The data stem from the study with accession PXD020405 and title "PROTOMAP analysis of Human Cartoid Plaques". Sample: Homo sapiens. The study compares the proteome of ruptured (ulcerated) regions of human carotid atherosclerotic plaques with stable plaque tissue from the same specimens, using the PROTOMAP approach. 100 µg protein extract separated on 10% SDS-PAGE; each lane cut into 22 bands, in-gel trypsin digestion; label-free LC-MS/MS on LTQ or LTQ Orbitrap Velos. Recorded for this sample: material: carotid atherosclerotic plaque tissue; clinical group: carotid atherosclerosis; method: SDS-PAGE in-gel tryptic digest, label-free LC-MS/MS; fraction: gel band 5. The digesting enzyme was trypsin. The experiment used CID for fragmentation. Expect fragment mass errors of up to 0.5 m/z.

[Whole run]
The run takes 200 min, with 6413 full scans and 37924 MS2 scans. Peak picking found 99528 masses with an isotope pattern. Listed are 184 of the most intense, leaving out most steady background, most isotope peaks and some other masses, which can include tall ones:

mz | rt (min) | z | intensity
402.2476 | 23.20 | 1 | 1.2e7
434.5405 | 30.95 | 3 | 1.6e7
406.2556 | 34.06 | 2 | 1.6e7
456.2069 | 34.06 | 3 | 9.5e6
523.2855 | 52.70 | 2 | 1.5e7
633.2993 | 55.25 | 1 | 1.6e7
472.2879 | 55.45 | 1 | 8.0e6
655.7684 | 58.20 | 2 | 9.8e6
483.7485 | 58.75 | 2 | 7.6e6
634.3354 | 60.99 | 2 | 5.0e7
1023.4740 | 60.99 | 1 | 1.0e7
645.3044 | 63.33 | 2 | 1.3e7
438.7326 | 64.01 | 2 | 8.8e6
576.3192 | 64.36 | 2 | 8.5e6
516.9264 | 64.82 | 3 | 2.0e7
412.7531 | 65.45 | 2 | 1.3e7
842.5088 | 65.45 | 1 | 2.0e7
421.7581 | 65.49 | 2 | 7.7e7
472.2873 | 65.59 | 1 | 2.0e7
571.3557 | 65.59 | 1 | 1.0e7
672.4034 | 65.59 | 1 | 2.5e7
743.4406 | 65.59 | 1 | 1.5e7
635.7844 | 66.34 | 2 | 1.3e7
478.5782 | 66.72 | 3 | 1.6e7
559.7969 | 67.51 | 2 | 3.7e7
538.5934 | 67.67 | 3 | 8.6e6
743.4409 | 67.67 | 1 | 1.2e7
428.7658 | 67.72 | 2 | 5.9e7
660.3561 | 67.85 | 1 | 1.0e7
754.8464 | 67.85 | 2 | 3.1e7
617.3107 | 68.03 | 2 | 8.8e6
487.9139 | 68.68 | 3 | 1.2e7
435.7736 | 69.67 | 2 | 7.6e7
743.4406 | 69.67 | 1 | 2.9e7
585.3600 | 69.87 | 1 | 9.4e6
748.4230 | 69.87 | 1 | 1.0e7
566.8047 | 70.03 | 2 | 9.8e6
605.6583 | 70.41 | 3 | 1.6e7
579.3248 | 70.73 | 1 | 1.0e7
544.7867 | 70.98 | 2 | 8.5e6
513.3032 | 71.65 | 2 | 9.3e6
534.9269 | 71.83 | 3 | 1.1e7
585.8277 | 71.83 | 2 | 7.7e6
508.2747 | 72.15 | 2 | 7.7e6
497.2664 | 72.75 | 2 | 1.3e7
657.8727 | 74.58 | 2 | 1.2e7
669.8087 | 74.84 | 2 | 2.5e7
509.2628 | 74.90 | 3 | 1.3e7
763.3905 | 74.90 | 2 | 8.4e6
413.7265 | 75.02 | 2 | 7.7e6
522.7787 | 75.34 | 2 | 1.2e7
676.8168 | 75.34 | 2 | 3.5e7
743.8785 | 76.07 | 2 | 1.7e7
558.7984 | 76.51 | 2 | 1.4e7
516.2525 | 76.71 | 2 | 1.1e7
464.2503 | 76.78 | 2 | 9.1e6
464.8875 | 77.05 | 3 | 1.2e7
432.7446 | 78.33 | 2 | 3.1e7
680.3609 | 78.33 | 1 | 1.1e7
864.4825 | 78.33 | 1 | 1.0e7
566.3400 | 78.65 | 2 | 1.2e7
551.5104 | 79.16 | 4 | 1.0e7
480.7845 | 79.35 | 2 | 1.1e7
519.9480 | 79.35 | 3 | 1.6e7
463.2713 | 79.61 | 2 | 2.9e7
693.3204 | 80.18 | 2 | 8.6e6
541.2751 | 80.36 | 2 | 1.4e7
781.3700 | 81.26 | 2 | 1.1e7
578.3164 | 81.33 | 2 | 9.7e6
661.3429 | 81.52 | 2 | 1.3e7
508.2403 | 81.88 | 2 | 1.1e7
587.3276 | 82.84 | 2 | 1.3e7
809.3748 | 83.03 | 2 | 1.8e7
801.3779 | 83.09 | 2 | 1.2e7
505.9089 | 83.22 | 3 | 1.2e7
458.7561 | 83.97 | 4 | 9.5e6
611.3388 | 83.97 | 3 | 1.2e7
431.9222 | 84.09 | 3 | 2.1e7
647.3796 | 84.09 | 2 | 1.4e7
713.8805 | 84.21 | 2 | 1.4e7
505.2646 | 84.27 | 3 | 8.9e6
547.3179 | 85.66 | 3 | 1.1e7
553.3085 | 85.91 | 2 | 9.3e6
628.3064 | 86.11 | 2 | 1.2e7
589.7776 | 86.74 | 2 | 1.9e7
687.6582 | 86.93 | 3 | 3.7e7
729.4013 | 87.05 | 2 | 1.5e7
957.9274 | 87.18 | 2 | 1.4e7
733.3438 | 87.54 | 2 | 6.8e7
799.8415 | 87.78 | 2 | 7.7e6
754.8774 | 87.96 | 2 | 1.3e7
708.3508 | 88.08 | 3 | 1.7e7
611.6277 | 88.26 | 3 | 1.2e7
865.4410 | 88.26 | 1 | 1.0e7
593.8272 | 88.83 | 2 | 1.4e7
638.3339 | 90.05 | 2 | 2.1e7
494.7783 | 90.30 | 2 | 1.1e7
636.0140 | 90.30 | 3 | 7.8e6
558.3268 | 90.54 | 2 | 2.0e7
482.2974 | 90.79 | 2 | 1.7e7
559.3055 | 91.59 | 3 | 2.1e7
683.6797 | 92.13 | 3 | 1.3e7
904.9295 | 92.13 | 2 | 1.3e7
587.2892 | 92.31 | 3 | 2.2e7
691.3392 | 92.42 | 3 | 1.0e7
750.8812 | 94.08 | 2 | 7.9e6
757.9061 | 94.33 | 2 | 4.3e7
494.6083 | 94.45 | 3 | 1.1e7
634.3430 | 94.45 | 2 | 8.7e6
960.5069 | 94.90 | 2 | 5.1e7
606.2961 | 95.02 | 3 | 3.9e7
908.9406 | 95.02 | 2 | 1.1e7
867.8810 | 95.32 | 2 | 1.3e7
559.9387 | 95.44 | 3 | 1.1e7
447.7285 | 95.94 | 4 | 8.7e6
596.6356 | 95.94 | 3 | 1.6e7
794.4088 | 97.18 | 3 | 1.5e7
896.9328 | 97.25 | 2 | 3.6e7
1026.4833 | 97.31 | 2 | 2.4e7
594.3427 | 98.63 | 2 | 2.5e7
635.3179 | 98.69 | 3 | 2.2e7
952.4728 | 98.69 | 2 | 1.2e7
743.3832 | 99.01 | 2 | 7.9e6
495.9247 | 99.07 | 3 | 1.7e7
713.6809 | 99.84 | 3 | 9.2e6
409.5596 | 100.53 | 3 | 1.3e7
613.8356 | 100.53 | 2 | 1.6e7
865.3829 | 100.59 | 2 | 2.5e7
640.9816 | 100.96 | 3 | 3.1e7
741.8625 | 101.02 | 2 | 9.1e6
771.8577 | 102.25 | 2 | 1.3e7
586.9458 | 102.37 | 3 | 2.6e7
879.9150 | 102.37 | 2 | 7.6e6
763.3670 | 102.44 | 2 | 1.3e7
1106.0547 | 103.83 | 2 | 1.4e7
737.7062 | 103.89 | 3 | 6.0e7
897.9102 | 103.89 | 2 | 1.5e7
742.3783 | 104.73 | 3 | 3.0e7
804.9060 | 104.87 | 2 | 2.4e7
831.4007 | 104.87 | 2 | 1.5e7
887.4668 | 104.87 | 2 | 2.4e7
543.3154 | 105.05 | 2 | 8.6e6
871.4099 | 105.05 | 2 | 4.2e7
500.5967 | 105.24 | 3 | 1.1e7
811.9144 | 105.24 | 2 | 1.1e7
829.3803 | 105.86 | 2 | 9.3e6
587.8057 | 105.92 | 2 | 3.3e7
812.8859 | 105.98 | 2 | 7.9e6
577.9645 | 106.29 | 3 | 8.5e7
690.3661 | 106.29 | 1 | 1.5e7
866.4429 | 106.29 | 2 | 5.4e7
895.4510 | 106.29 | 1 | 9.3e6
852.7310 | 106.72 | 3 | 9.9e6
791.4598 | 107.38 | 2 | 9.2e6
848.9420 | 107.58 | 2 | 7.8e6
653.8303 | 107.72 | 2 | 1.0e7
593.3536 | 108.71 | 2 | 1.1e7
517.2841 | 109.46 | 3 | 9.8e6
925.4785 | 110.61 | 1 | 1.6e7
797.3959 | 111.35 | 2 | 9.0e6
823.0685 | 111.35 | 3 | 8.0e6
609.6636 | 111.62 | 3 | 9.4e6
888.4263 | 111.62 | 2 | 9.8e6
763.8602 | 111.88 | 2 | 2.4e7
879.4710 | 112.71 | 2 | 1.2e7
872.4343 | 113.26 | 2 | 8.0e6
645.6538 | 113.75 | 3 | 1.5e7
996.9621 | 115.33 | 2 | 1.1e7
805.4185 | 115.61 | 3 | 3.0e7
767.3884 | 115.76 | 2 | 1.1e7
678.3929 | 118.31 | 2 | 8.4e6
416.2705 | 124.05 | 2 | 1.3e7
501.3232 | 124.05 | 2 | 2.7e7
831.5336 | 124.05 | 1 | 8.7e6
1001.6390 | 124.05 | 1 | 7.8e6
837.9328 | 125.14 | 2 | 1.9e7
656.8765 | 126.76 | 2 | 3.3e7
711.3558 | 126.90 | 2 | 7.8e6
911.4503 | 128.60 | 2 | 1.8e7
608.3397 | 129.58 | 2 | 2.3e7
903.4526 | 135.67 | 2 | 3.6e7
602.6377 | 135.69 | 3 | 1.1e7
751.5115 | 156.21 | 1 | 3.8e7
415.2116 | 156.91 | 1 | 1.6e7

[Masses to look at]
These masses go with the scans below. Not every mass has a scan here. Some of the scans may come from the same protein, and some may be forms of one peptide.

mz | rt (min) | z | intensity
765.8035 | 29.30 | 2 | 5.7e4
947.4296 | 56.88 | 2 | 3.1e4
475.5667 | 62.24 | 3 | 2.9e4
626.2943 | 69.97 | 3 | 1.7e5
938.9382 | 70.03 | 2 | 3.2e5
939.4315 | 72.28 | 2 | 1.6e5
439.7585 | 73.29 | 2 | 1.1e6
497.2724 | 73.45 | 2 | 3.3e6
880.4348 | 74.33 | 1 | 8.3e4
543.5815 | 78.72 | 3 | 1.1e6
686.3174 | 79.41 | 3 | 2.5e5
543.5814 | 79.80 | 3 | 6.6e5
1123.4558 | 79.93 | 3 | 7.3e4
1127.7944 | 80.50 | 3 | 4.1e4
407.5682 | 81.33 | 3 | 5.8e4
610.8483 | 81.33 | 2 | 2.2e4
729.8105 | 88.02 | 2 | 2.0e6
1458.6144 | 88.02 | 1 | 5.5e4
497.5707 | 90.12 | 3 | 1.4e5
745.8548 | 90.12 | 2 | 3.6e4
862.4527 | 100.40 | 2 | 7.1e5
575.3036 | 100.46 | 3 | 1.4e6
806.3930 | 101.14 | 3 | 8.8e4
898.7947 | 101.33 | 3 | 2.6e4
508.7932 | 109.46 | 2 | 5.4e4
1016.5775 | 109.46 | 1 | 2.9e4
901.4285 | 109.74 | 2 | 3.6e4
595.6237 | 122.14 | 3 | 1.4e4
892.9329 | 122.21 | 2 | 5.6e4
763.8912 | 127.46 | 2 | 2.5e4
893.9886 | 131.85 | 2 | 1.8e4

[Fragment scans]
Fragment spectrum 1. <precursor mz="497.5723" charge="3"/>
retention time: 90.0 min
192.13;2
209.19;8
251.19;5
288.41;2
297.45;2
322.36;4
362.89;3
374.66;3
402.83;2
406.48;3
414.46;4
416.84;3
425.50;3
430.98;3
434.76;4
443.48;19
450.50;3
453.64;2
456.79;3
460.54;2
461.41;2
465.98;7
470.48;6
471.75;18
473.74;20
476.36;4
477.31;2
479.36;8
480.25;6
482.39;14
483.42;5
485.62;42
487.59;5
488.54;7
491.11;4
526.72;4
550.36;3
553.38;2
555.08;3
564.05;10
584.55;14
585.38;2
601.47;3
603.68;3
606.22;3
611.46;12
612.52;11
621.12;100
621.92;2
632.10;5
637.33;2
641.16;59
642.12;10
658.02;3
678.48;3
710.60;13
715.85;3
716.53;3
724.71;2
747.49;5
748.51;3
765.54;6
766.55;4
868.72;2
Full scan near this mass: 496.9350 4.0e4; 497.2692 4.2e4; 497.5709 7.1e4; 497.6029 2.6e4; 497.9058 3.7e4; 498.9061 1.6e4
Possible identities:
- HQDQPHHQPPNR (0.90)
Peak annotations:
y5	611.46
y7^2+	443.48
b5	606.22

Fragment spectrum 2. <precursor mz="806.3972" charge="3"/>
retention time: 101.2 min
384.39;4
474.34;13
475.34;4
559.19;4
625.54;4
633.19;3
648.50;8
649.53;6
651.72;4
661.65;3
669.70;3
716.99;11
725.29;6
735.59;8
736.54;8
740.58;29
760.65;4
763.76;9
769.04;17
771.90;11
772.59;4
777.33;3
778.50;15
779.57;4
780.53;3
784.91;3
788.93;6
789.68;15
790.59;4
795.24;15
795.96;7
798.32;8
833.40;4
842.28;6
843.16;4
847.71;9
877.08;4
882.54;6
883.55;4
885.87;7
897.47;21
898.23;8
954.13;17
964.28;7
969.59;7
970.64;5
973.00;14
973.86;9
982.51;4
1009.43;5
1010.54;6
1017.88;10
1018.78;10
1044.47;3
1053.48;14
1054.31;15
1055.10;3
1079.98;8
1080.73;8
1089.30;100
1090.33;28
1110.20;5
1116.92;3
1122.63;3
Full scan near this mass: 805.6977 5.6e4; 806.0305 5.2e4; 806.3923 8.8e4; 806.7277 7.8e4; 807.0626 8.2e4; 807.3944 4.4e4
Possible identities:
- LQAAQLPHTGVFGQSFSC[+71.0371]PSDR (0.90)
Peak annotations:
y4	474.34
y5	648.50
y6	735.59
y7	882.54
y8	969.59
y11^2+	651.72
y19^2+	1053.48
b4	384.39
b6	625.54
b11	1116.92
b11^2+	559.19
b14^2+	725.29
b16^2+	842.28
b17^2+	885.87
y18^2+ or b10	1017.88
y4 iso1	475.34
y7 iso1	883.55
y8 iso1	970.64

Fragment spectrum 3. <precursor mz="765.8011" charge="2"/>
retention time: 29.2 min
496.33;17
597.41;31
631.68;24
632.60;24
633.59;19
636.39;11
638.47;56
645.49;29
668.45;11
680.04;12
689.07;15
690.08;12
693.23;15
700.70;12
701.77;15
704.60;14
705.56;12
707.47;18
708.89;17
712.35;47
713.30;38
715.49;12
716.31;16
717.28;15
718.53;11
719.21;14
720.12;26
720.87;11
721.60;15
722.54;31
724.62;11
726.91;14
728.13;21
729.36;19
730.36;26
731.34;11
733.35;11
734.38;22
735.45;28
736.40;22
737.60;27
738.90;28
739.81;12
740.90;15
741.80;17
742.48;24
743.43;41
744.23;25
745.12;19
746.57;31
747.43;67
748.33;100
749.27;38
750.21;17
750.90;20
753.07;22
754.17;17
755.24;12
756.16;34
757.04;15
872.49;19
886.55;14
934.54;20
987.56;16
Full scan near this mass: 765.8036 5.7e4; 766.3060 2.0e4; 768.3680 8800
Possible identities:
- GPSC[+57.0215]QDC[+71.0371]DTGYTR (0.35)
Peak annotations:
y4	496.33
y5	597.41
y6	712.35
y7	886.55
y10^2+ or b6	645.49

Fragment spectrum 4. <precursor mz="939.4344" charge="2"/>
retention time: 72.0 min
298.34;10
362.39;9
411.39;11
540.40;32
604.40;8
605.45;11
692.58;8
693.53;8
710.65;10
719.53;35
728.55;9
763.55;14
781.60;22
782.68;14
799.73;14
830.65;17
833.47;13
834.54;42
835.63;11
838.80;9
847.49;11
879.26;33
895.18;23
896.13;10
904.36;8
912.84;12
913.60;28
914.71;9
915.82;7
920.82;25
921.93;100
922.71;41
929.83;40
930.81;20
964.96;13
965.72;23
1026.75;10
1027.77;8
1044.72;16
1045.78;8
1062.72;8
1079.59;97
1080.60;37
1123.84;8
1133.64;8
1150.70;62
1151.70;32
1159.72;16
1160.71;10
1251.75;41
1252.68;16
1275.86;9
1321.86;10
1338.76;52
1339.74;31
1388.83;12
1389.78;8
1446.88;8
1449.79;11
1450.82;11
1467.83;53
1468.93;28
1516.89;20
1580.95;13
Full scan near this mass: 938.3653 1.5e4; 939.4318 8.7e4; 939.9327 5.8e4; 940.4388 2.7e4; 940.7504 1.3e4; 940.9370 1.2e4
Possible identities:
- SPLIESTANMDNN[+0.9840]QSQK (0.45)
- SPLIESTANMDN[+0.9840]NQSQK (0.40)
- SPLIESTANMDNNQ[+0.9840]SQK (0.10)
These differ only in where the modification sits.
Peak annotations (best match):
y3	362.39
y5	605.45
y6	719.53
y7	834.54
y8	965.72
y9	1079.59
y10	1150.70
y11	1251.75
y12	1338.76
y13	1467.83
y14	1580.95
y15^2+	847.49
b3	298.34
b4	411.39
b7	728.55
b8	799.73
b9	913.60
b10	1044.72
b11	1159.72
b13	1388.83
b14	1516.89
y10-NH3	1133.64
y13-H2O	1449.79
b7-H2O	710.65
b8-H2O	781.60
b10-H2O	1026.75
b5 or y9^2+	540.40
b8-H2O iso1	782.68
y7 iso1	835.63
b9 iso1	914.71
b10 iso1	1045.78
y9 iso1	1080.60
y10 iso1	1151.70
b11 iso1	1160.71
y11 iso1	1252.68
y12 iso1	1339.74
b13 iso1	1389.78
y13 iso1	1468.93

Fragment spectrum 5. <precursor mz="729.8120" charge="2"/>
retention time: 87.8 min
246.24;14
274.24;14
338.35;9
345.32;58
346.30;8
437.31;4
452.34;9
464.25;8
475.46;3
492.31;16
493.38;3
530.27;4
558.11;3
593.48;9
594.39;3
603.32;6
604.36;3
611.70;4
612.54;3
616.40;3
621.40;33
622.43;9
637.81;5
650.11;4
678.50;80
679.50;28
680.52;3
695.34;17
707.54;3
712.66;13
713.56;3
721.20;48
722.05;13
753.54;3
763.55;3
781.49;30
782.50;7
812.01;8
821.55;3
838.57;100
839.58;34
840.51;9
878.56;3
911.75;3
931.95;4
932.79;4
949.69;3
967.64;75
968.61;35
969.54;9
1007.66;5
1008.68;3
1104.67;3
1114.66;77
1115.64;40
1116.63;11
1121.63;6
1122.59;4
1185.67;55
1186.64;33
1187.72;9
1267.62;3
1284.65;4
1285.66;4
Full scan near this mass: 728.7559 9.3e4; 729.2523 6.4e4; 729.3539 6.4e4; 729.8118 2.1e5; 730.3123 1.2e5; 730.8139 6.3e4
Possible identities:
- C[+57.0215]LAFEC[+57.0215]PENYR (0.99)
Peak annotations:
y2	338.35
y3	452.34
y5	678.50
y6	838.57
y7	967.64
y8	1114.66
y8^2+	558.11
y9	1185.67
y10^2+	650.11
b2	274.24
b3	345.32
b4	492.31
b5	621.40
b6	781.49
b7	878.56
b8	1007.66
b9	1121.63
b10	1284.65
y6-NH3	821.55
b5-H2O	603.32
b6-H2O	763.55
b9-NH3	1104.67
b10-NH3	1267.62
a2	246.24
a4	464.25
a6	753.54
y9^2+ or a5	593.48
p-H2O^2+	721.20
b4 iso1	493.38
b5-H2O iso1	604.36
b5 iso1	622.43
y5 iso1	679.50
b6 iso1	782.50
y6 iso1	839.58
y7 iso1	968.61
b8 iso1	1008.68
y8 iso1	1115.64
b9 iso1	1122.59
y9 iso1	1186.64
b10 iso1	1285.66

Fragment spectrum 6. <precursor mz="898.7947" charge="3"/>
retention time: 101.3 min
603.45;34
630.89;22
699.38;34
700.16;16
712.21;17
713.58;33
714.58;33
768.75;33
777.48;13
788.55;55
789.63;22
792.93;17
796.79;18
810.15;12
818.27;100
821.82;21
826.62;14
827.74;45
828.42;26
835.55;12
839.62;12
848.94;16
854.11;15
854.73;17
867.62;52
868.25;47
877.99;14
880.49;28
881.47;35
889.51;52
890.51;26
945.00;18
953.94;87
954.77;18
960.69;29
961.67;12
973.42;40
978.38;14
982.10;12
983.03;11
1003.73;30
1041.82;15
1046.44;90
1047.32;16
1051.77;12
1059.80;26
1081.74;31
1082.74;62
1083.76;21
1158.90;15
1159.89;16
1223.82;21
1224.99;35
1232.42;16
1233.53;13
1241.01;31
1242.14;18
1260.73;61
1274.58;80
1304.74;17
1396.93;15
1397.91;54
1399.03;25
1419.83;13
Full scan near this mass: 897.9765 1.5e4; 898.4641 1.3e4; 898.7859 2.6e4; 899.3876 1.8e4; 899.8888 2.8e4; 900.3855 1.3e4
Possible identities:
- TAHLDEEVN[+0.9840]KGDILVVATGQPEMVK (0.85)
Peak annotations:
y5	603.45
y7	788.55
y8	889.51
y9	960.69
y10	1059.80
y11	1158.90
b16^2+	868.25
b18^2+	953.94
b22^2+	1159.89
b24^2+	1274.58
y7 iso1	789.63
y8 iso1	890.51
y9 iso1	961.67

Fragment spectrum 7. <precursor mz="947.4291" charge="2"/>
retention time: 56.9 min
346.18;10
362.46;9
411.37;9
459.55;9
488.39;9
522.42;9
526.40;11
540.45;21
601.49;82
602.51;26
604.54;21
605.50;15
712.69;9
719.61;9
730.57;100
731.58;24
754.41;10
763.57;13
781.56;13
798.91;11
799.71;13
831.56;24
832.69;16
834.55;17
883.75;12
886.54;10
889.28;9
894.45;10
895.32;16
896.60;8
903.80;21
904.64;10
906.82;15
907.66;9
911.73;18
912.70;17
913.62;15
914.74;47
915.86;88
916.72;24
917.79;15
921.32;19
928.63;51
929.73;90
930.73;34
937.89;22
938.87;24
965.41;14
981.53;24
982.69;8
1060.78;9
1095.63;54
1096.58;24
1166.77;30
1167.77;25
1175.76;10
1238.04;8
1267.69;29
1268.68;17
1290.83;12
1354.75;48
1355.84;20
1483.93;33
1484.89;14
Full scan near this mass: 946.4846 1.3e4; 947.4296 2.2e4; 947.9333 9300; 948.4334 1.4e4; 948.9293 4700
Possible identities:
- SPLIESTANM[+15.9949]DN[+0.9840]NQSQK (0.65)
- SPLIESTANM[+15.9949]DNN[+0.9840]QSQK (0.20)
- SPLIESTANM[+15.9949]DNNQ[+0.9840]SQK (0.05)
- SPLIESTANM[+15.9949]DNNQSQ[+0.9840]K (0.05)
These differ only in where the modification sits.
Peak annotations (best match):
y3	362.46
y5	604.54
y6	719.61
y7	834.55
y8	981.53
y9	1095.63
y10	1166.77
y11	1267.69
y12	1354.75
y13	1483.93
b4	411.37
b5	540.45
b10	1060.78
b11	1175.76
b12	1290.83
b5-H2O	522.42
b8-H2O	781.56
b9-NH3	896.60
p-H2O^2+	938.87
y8 iso1	982.69
y9 iso1	1096.58
y10 iso1	1167.77
y11 iso1	1268.68
y12 iso1	1355.84
y13 iso1	1484.89

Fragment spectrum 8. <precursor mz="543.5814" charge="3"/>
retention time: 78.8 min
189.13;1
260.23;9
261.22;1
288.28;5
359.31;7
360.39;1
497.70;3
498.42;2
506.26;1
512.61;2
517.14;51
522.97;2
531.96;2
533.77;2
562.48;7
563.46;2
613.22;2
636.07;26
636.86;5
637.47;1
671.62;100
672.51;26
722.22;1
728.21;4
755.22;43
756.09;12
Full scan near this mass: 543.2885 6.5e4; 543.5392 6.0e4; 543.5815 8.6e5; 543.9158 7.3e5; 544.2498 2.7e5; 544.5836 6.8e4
Possible identities:
- C[+71.0371]LAFEC[+57.0215]PENYRR (0.40)
Peak annotations:
y7^2+	497.70
y8^2+	562.48
y9^2+	636.07
y10^2+	671.62
b2	288.28
b3	359.31
a2	260.23
b3 iso1	360.39

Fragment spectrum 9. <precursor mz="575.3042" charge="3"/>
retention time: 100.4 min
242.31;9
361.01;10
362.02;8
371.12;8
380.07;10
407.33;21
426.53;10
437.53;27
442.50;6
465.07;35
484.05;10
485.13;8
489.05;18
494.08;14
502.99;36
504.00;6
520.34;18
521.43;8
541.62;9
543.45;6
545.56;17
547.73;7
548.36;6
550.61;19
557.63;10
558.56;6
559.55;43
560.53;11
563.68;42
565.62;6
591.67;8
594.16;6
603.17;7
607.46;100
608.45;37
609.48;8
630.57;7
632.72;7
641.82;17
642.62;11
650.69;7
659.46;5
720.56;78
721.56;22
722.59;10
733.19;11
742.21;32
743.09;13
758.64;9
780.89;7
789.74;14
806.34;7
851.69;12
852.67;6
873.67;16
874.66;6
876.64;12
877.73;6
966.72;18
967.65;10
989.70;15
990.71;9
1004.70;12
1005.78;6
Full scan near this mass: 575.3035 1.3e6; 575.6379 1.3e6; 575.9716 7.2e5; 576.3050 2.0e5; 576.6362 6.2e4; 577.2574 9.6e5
Possible identities:
- IKVTTSQDMLSIMEK (0.99)
Peak annotations:
y3	407.33
y4	520.34
y5	607.46
y6	720.56
y6^2+	361.01
y7	851.69
y7^2+	426.53
y8	966.72
y8^2+	484.05
y10^2+	591.67
y11^2+	641.82
y13^2+	742.21
y14^2+	806.34
b2	242.31
b4	442.50
b5	543.45
b6	630.57
b7	758.64
b7^2+	380.07
b8	873.67
b8^2+	437.53
b9	1004.70
b9^2+	502.99
b10^2+	559.55
b11^2+	603.17
b12^2+	659.46
b14^2+	789.74
y13-H2O^2+	733.19
b7-H2O^2+	371.12
b9-H2O^2+	494.08
b10-H2O^2+	550.61
b11-H2O^2+	594.16
b12-H2O^2+	650.69
y4 iso1	521.43
y5 iso1	608.45
y6 iso1	721.56
y7 iso1	852.67
b8 iso1	874.66
y8 iso1	967.65
b9 iso1	1005.78

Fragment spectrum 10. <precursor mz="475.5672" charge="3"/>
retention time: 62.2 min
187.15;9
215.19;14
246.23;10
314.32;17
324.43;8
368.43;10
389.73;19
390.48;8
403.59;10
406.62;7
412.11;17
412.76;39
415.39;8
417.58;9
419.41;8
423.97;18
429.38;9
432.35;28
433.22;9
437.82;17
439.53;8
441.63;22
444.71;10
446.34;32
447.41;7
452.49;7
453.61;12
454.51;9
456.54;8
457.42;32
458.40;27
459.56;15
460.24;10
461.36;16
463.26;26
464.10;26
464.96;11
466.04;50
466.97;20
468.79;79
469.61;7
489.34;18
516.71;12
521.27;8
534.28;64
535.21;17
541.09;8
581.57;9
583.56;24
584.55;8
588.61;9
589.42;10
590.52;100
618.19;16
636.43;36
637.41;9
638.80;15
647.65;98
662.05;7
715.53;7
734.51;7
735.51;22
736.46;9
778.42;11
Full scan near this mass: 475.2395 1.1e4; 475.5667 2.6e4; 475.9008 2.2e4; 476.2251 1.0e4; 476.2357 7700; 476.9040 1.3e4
Possible identities:
- VDEFVGMLDMLR (0.99)
Peak annotations:
y3	419.41
y4	534.28
y5	647.65
b2	215.19
b5	590.52
b8^2+	446.34
b6^2+ or y5^2+	324.43
b7 or y6	778.42
y4 iso1	535.21

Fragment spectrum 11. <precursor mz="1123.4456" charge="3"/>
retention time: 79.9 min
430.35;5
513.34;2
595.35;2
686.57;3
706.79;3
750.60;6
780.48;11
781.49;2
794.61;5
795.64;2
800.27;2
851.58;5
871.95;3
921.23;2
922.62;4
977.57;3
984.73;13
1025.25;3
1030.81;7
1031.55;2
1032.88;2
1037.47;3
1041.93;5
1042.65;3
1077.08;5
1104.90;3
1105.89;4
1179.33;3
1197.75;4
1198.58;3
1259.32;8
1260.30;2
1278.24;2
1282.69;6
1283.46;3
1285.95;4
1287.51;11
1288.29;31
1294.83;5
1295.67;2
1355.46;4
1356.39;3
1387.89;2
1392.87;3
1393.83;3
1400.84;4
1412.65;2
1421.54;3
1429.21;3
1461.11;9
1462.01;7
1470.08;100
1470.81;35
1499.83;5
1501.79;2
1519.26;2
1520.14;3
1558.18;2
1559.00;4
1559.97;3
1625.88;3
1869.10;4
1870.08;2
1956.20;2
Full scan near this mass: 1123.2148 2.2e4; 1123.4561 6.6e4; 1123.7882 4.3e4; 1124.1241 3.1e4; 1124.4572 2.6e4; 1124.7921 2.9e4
Possible identities:
- DSQVPGPIGC[+57.0215]NC[+57.0215]DPQ[+0.9840]GSVSSQC[+57.0215]DAAGQC[+57.0215]QC[+57.0215]K (0.50)
- DSQVPGPIGC[+57.0215]N[+0.9840]C[+57.0215]DPQGSVSSQC[+57.0215]DAAGQC[+57.0215]QC[+57.0215]K (0.35)
These differ only in where the modification sits.
Peak annotations (best match):
y4	595.35
y6	780.48
y8	922.62
y9	1037.47
y10	1197.75
y12	1412.65
y13	1499.83
y13^2+	750.60
y14^2+	800.27
y18^2+	984.73
y19^2+	1042.65
y23^2+	1288.29
y27^2+	1470.08
b4	430.35
b8	794.61
b13	1400.84
y27-H2O^2+	1461.11
y6 iso1	781.49
b8 iso1	795.64
y10 iso1	1198.58

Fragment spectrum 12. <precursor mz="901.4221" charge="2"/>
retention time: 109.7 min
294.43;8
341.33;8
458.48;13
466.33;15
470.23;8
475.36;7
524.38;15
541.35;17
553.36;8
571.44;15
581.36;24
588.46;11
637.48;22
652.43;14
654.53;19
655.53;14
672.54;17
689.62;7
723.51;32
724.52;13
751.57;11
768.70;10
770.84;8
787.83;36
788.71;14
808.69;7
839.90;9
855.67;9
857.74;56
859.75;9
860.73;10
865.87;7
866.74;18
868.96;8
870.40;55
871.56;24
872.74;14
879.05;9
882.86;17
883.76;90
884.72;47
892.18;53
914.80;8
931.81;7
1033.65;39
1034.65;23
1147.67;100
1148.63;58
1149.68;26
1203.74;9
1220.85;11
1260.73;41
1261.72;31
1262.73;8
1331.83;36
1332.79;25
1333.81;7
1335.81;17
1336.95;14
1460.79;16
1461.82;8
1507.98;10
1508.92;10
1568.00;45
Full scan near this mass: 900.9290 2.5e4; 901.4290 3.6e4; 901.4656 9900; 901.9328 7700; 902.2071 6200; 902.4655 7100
Possible identities:
- LNLEAINYM[+15.9949]AADGDFK isolated at M+1 (0.80)
- LNLEAIN[+0.9840]YM[+15.9949]AADGDFK (0.05)
Either deamidation, or the instrument picked a heavier isotope.
Peak annotations (best match):
y2	294.43
y4	466.33
y5	581.36
y6	652.43
y7	723.51
y8	870.40
y9	1033.65
y10	1147.67
y11	1260.73
y12	1331.83
y13	1460.79
y14^2+	787.83
b3	341.33
b5	541.35
b6	654.53
b7	768.70
b8	931.81
b11	1220.85
b12	1335.81
b5-NH3	524.38
b6-NH3	637.48
b7-NH3	751.57
b8-NH3	914.80
b11-NH3	1203.74
p-H2O^2+	892.18
y7 iso1	724.52
y8 iso1	871.56
y9 iso1	1034.65
y10 iso1	1148.63
y11 iso1	1261.72
y12 iso1	1332.79
b12 iso1	1336.95
y13 iso1	1461.82

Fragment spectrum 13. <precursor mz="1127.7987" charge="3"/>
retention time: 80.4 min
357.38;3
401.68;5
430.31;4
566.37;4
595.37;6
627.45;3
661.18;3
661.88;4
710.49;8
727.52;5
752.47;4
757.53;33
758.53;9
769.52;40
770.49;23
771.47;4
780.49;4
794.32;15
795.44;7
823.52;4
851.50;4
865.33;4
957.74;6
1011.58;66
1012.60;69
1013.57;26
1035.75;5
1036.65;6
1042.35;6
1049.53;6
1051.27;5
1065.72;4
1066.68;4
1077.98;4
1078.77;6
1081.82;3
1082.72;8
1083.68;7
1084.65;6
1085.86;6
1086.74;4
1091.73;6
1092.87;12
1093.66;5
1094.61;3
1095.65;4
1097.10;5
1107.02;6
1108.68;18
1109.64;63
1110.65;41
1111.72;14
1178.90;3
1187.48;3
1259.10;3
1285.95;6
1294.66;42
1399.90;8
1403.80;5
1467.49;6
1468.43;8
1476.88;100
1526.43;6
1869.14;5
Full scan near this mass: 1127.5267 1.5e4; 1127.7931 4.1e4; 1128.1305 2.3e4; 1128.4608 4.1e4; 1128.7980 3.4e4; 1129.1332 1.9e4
Possible identities:
- DSQVPGPIGC[+57.0215]NC[+57.0215]DPQGSVSSQC[+57.0215]DAAGQC[+57.0215]QC[+71.0371]K (0.35)
Peak annotations:
y7	865.33
y9	1051.27
y13^2+	757.53
y27^2+	1476.88
y28^2+	1526.43
b4	430.31
b9	851.50
b10	1011.58
b24^2+	1259.10
b6-H2O	566.37
b11-NH3	1108.68
y6 or b8	794.32
y23^2+ or b25^2+	1294.66

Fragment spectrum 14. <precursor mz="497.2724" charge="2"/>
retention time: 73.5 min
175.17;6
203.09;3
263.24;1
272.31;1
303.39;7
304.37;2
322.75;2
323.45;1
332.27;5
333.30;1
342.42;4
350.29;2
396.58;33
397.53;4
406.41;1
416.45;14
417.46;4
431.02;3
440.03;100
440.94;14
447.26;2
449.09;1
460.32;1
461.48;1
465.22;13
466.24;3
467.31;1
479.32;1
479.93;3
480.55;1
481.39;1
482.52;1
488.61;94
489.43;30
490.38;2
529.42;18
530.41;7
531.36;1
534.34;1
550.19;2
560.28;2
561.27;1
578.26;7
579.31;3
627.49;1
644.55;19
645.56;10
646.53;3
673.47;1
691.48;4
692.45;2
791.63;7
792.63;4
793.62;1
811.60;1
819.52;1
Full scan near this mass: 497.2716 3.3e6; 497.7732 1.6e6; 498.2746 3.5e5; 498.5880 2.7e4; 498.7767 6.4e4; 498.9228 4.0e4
Possible identities:
- DSFDIIKR (0.99)
Peak annotations:
y2	303.39
y3	416.45
y4	529.42
y5	644.55
y6	791.63
y6^2+	396.58
y7^2+	440.03
b2	203.09
b4	465.22
b5	578.26
b6	691.48
b3-H2O	332.27
b5-H2O	560.28
p-H2O^2+	488.61
y3 iso1	417.46
b4 iso1	466.24
y4 iso1	530.41
b5-H2O iso1	561.27
b5 iso1	579.31
y5 iso1	645.56
b6 iso1	692.45
y6 iso1	792.63

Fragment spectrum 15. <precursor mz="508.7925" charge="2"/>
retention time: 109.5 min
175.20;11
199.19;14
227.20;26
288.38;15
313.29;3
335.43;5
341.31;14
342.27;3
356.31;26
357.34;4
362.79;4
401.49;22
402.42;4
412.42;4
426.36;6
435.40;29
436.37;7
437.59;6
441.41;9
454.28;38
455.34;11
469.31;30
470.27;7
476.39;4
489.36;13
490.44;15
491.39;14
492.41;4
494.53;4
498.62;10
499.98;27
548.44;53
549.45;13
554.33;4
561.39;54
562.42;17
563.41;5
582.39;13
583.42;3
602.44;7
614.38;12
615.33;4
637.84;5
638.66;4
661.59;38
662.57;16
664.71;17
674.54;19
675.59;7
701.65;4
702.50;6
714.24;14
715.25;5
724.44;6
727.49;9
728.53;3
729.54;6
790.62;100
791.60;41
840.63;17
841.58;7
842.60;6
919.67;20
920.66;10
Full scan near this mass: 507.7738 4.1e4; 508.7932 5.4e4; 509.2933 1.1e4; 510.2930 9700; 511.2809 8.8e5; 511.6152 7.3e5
Possible identities:
- PEEIIFLR (0.99)
Peak annotations:
y1	175.20
y2	288.38
y3	435.40
y4	548.44
y5	661.59
y6	790.62
y7	919.67
b2	227.20
b3	356.31
b4	469.31
b5	582.39
b6	729.54
b7	842.60
a2	199.19
a4	441.41
p-H2O^2+	499.98
b3 iso1	357.34
y3 iso1	436.37
b4 iso1	470.27
y4 iso1	549.45
b5 iso1	583.42
y5 iso1	662.57
y6 iso1	791.60
y7 iso1	920.66

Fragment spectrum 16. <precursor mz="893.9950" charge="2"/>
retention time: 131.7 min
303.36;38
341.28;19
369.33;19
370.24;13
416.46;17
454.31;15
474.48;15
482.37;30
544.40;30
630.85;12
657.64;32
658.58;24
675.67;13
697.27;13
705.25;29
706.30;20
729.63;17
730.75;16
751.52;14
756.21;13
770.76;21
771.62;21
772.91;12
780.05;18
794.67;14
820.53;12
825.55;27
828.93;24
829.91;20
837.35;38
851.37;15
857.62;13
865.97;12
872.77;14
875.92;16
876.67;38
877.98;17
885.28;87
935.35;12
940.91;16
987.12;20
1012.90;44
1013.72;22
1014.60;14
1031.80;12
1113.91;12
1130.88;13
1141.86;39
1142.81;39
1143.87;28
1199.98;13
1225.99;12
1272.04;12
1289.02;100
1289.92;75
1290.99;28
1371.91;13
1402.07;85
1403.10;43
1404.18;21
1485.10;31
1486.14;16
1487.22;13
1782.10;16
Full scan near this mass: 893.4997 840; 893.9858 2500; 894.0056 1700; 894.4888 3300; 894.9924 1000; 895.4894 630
Possible identities:
- NN[+0.9840]GVLFENQLLQIGVK (0.55)
- NNGVLFEN[+0.9840]QLLQIGVK (0.30)
- NNGVLFENQ[+0.9840]LLQIGVK (0.05)
These differ only in where the modification sits.
Peak annotations (best match):
y3	303.36
y4	416.46
y5	544.40
y6	657.64
y7	770.76
y9	1012.90
y10	1141.86
y11	1289.02
y12	1402.07
y15^2+	837.35
b10	1130.88
b12	1371.91
b13	1485.10
b4-NH3	369.33
b5-NH3	482.37
b11-H2O	1225.99
p-H2O^2+	885.28
y9 iso1	1013.72
y11 iso1	1289.92
y12 iso1	1403.10
b13 iso1	1486.14

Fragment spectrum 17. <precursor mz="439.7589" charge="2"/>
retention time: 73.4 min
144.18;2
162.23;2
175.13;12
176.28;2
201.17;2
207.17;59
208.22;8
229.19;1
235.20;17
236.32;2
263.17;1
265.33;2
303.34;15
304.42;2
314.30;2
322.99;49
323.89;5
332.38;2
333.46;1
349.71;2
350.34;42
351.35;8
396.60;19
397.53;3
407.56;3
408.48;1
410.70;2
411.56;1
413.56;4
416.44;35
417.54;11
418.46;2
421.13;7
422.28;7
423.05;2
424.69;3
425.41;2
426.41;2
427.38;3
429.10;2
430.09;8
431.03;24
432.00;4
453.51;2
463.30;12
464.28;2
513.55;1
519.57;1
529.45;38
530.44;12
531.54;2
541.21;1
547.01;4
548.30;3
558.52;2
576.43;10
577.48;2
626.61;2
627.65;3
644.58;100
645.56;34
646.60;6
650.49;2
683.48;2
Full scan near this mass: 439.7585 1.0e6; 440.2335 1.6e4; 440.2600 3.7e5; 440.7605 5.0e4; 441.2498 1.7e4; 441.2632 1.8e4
Compared with scan 14, the neutral mass is about 115.03 Da lighter. Shared peaks include that scan's y2, y3, y4, y5 and y6^2+. Moved by the same mass: scan 14's b4 to 350.34 (b3 here), b5 to 463.30 (b4 here), b6 to 576.43 (b5 here).
Possible identities:
- SFDIIKR (0.99)
Peak annotations:
y1	175.13
y2	303.34
y3	416.44
y4	529.45
y4^2+	265.33
y5	644.58
y5^2+	322.99
y6^2+	396.60
b2	235.20
b3	350.34
b4	463.30
b5	576.43
b3-H2O	332.38
a2	207.17
p-H2O^2+	431.03
b3 iso1	351.35
y3 iso1	417.54
b4 iso1	464.28
y4 iso1	530.44
b5 iso1	577.48
y5 iso1	645.56

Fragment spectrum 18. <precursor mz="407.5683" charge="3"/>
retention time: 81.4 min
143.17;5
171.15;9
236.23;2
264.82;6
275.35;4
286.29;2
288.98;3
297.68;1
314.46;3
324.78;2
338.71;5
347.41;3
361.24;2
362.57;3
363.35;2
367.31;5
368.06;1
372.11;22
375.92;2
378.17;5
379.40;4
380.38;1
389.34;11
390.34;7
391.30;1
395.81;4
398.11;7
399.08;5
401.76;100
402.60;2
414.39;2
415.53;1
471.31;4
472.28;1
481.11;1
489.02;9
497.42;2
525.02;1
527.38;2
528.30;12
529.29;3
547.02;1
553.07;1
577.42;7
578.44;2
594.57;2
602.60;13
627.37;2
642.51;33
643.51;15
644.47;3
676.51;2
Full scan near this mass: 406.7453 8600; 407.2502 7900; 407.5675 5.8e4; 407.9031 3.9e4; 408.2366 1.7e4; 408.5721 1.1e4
Possible identities:
- QVRPIVGPFHA (0.98)
Peak annotations:
y4	471.31
y5	528.30
y5^2+	264.82
y6	627.37
y9^2+	497.42
b6^2+	347.41
b7^2+	375.92
b9-H2O^2+ or y9-NH3^2+	489.02
p-H2O^3+	401.76
y4 iso1	472.28
y5 iso1	529.29

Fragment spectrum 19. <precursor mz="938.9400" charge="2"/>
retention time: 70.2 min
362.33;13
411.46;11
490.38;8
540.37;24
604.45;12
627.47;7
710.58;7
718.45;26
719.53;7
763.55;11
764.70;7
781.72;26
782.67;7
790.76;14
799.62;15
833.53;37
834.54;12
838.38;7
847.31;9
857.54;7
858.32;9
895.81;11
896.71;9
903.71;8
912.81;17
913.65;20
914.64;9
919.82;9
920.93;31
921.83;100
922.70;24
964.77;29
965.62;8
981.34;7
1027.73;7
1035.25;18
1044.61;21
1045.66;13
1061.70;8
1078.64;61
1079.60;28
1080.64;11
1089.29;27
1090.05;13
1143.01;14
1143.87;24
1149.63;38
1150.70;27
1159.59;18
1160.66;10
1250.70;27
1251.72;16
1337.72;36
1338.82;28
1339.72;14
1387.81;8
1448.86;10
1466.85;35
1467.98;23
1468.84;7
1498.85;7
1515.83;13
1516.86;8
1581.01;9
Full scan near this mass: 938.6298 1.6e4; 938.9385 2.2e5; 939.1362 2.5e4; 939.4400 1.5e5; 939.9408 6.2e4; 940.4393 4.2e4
Possible identities:
- SPLIESTANMDNNQSQK (0.99)
Peak annotations:
y3	362.33
y4	490.38
y5	604.45
y6	718.45
y7	833.53
y9	1078.64
y10	1149.63
y11	1250.70
y12	1337.72
y13	1466.85
y14^2+	790.76
y15^2+	847.31
y16^2+	895.81
b4	411.46
b5	540.37
b6	627.47
b8	799.62
b9	913.65
b10	1044.61
b11	1159.59
b13	1387.81
b14	1515.83
y9-NH3	1061.70
b7-H2O	710.58
b10-NH3	1027.73
b14-NH3	1498.85
y6 iso1	719.53
y7 iso1	834.54
b9 iso1	914.64
b10 iso1	1045.66
y9 iso1	1079.60
y10 iso1	1150.70
b11 iso1	1160.66
y11 iso1	1251.72
y12 iso1	1338.82
y13 iso1	1467.98
b14 iso1	1516.86

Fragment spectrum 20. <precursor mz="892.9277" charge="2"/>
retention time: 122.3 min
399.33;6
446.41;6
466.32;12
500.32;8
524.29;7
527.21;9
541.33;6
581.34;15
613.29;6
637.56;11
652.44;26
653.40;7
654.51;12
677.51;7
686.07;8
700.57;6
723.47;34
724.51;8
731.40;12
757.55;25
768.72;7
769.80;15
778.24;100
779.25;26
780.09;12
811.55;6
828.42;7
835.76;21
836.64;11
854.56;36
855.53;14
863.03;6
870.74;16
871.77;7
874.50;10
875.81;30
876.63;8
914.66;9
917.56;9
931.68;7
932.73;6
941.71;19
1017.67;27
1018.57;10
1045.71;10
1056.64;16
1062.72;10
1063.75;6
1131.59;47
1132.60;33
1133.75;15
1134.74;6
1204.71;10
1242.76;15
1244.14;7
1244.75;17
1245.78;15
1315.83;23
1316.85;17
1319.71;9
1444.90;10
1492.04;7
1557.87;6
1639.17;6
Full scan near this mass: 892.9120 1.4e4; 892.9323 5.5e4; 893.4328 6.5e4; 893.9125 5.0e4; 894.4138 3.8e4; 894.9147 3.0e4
Possible identities:
- LNLEAINYMAADGDFK (0.99)
Peak annotations:
y4	466.32
y5	581.34
y6	652.44
y7	723.47
y8	854.56
y9	1017.67
y10	1131.59
y11	1244.75
y12	1315.83
y13	1444.90
y14	1557.87
b5	541.33
b6	654.51
b7	768.72
b8	931.68
b9	1062.72
b10	1133.75
b11	1204.71
b12	1319.71
y9-H2O^2+	500.32
b5-NH3	524.29
b6-NH3	637.56
b8-NH3	914.66
b9-NH3	1045.71
y6 iso1	653.40
y7 iso1	724.51
y8 iso1	855.53
y9 iso1	1018.57
b9 iso1	1063.75
y10 iso1	1132.60
b10 iso1	1134.74
y11 iso1	1245.78
y12 iso1	1316.85

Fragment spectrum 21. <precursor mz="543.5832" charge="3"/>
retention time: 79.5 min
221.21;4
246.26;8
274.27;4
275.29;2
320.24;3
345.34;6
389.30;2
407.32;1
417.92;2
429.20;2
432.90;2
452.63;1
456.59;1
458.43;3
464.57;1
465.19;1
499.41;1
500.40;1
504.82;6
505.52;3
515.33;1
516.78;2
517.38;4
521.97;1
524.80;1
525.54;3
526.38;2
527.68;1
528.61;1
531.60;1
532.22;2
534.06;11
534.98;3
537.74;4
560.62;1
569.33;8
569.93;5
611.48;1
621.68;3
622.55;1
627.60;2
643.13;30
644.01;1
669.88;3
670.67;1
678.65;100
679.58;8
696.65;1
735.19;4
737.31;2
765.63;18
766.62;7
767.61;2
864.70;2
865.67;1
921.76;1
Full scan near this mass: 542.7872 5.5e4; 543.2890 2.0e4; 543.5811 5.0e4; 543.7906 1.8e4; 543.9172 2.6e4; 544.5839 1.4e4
Possible identities:
- C[+57.0215]LAFEC[+57.0215]PE[+14.0157]NYRR (0.45)
- C[+57.0215]LAFEC[+57.0215]PENYR[+14.0157]R (0.25)
- C[+57.0215]LAFE[+14.0157]C[+57.0215]PENYRR (0.10)
These differ only in where the modification sits.
Peak annotations (best match):
y7^2+	504.82
y8^2+	569.33
y9^2+	643.13
y10^2+	678.65
y11^2+	735.19
b2	274.27
b3	345.34
a2	246.26

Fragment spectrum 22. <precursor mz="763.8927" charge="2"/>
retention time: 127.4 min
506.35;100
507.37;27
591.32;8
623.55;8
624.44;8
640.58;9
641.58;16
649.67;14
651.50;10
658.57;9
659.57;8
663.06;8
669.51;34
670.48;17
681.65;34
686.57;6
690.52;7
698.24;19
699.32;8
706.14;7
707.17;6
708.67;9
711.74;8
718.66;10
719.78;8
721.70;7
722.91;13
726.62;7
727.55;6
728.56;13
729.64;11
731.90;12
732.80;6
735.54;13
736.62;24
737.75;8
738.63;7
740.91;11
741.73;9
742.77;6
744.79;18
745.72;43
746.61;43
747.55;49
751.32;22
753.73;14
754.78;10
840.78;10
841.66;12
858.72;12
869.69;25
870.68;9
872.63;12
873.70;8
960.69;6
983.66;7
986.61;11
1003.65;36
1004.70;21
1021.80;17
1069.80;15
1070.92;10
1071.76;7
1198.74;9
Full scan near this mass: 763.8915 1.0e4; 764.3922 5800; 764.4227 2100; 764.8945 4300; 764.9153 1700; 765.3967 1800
Possible identities:
- TNLESILSYPKDF (0.99)
Peak annotations:
y4	506.35
y5	669.51
y7	869.69
y9	1069.80
y10	1198.74
b6	658.57
b8	858.72
b9	1021.80
b12^2+	681.65
y5-H2O	651.50
b6-H2O	640.58
b6-NH3	641.58
b8-NH3	841.66
b9-H2O	1003.65
y4 iso1	507.37
y5 iso1	670.48
y7 iso1	870.68
y9 iso1	1070.92

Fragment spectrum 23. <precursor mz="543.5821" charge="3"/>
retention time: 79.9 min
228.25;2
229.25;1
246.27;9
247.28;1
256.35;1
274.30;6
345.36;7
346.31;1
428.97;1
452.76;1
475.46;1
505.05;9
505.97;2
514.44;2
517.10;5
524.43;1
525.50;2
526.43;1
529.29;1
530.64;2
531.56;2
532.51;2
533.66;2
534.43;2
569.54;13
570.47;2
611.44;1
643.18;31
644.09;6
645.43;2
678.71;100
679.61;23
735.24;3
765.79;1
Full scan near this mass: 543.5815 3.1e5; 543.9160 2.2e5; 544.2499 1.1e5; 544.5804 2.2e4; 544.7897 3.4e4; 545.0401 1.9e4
Possible identities: no reliable match

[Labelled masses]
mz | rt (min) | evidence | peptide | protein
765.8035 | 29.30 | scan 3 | GPSC[+57.0215]QDC[+71.0371]DTGYTR (only a guess) | HSPG2, if the peptide is right
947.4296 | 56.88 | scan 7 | SPLIESTANM[+15.9949]DN[+0.9840]NQSQK (site uncertain) | PPP1R12A
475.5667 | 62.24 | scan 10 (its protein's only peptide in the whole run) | VDEFVGMLDMLR | BLOC1S4 (rests on one peptide)
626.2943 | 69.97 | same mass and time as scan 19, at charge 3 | SPLIESTANMDNNQSQK | PPP1R12A
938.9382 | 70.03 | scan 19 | SPLIESTANMDNNQSQK | PPP1R12A
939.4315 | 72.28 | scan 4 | SPLIESTANMDNN[+0.9840]QSQK (site uncertain) | PPP1R12A
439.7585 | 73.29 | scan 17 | SFDIIKR | FBLN1
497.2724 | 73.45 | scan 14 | DSFDIIKR | FBLN1
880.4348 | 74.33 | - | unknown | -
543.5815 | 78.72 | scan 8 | C[+71.0371]LAFEC[+57.0215]PENYRR (only a guess) | FBLN1, if the peptide is right
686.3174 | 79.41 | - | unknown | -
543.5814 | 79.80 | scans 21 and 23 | C[+57.0215]LAFEC[+57.0215]PE[+14.0157]NYRR (only a guess) | FBLN1, if the peptide is right
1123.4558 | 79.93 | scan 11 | DSQVPGPIGC[+57.0215]NC[+57.0215]DPQ[+0.9840]GSVSSQC[+57.0215]DAAGQC[+57.0215]QC[+57.0215]K (site uncertain) | HSPG2
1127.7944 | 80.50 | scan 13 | DSQVPGPIGC[+57.0215]NC[+57.0215]DPQGSVSSQC[+57.0215]DAAGQC[+57.0215]QC[+71.0371]K (only a guess) | HSPG2, if the peptide is right
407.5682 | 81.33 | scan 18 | QVRPIVGPFHA | FBLN1
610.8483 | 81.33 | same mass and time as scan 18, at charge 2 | QVRPIVGPFHA | FBLN1
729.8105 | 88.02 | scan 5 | C[+57.0215]LAFEC[+57.0215]PENYR | FBLN1
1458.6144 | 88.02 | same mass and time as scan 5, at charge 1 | C[+57.0215]LAFEC[+57.0215]PENYR | FBLN1
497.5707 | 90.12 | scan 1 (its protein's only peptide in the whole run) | HQDQPHHQPPNR | TRAF3IP2 (rests on one peptide)
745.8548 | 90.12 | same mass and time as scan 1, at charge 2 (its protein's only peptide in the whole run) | HQDQPHHQPPNR | TRAF3IP2 (rests on one peptide)
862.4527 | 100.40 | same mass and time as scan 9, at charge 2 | IKVTTSQDMLSIMEK | SERPING1
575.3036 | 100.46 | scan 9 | IKVTTSQDMLSIMEK | SERPING1
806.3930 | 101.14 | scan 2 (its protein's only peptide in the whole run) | LQAAQLPHTGVFGQSFSC[+71.0371]PSDR | CD68 (rests on one peptide)
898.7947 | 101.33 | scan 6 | TAHLDEEVN[+0.9840]KGDILVVATGQPEMVK | MTHFD1
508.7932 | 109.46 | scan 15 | PEEIIFLR | FBLN1
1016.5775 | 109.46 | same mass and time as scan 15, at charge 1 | PEEIIFLR | FBLN1
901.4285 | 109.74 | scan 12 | LNLEAINYM[+15.9949]AADGDFK isolated at M+1 (uncertain) | LGALS1
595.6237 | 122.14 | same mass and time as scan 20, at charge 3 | LNLEAINYMAADGDFK | LGALS1
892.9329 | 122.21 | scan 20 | LNLEAINYMAADGDFK | LGALS1
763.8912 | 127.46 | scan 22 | TNLESILSYPKDF | SERPING1
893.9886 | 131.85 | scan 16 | NN[+0.9840]GVLFENQLLQIGVK (site uncertain) | AP2A1

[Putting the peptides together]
- Scans 5, 14, 15, 17 and 18: 5 peptides of Fibulin-1 (FBLN1, P23142). These scans cover residues 551-561, 612-619, 643-650 and 662-672 of its 703 residues. Scans 8 and 21 may belong here too.
- Scans 9 and 22: 2 peptides of Plasma protease C1 inhibitor (SERPING1, P05155). These scans cover residues 191-203 and 401-415 of its 500 residues.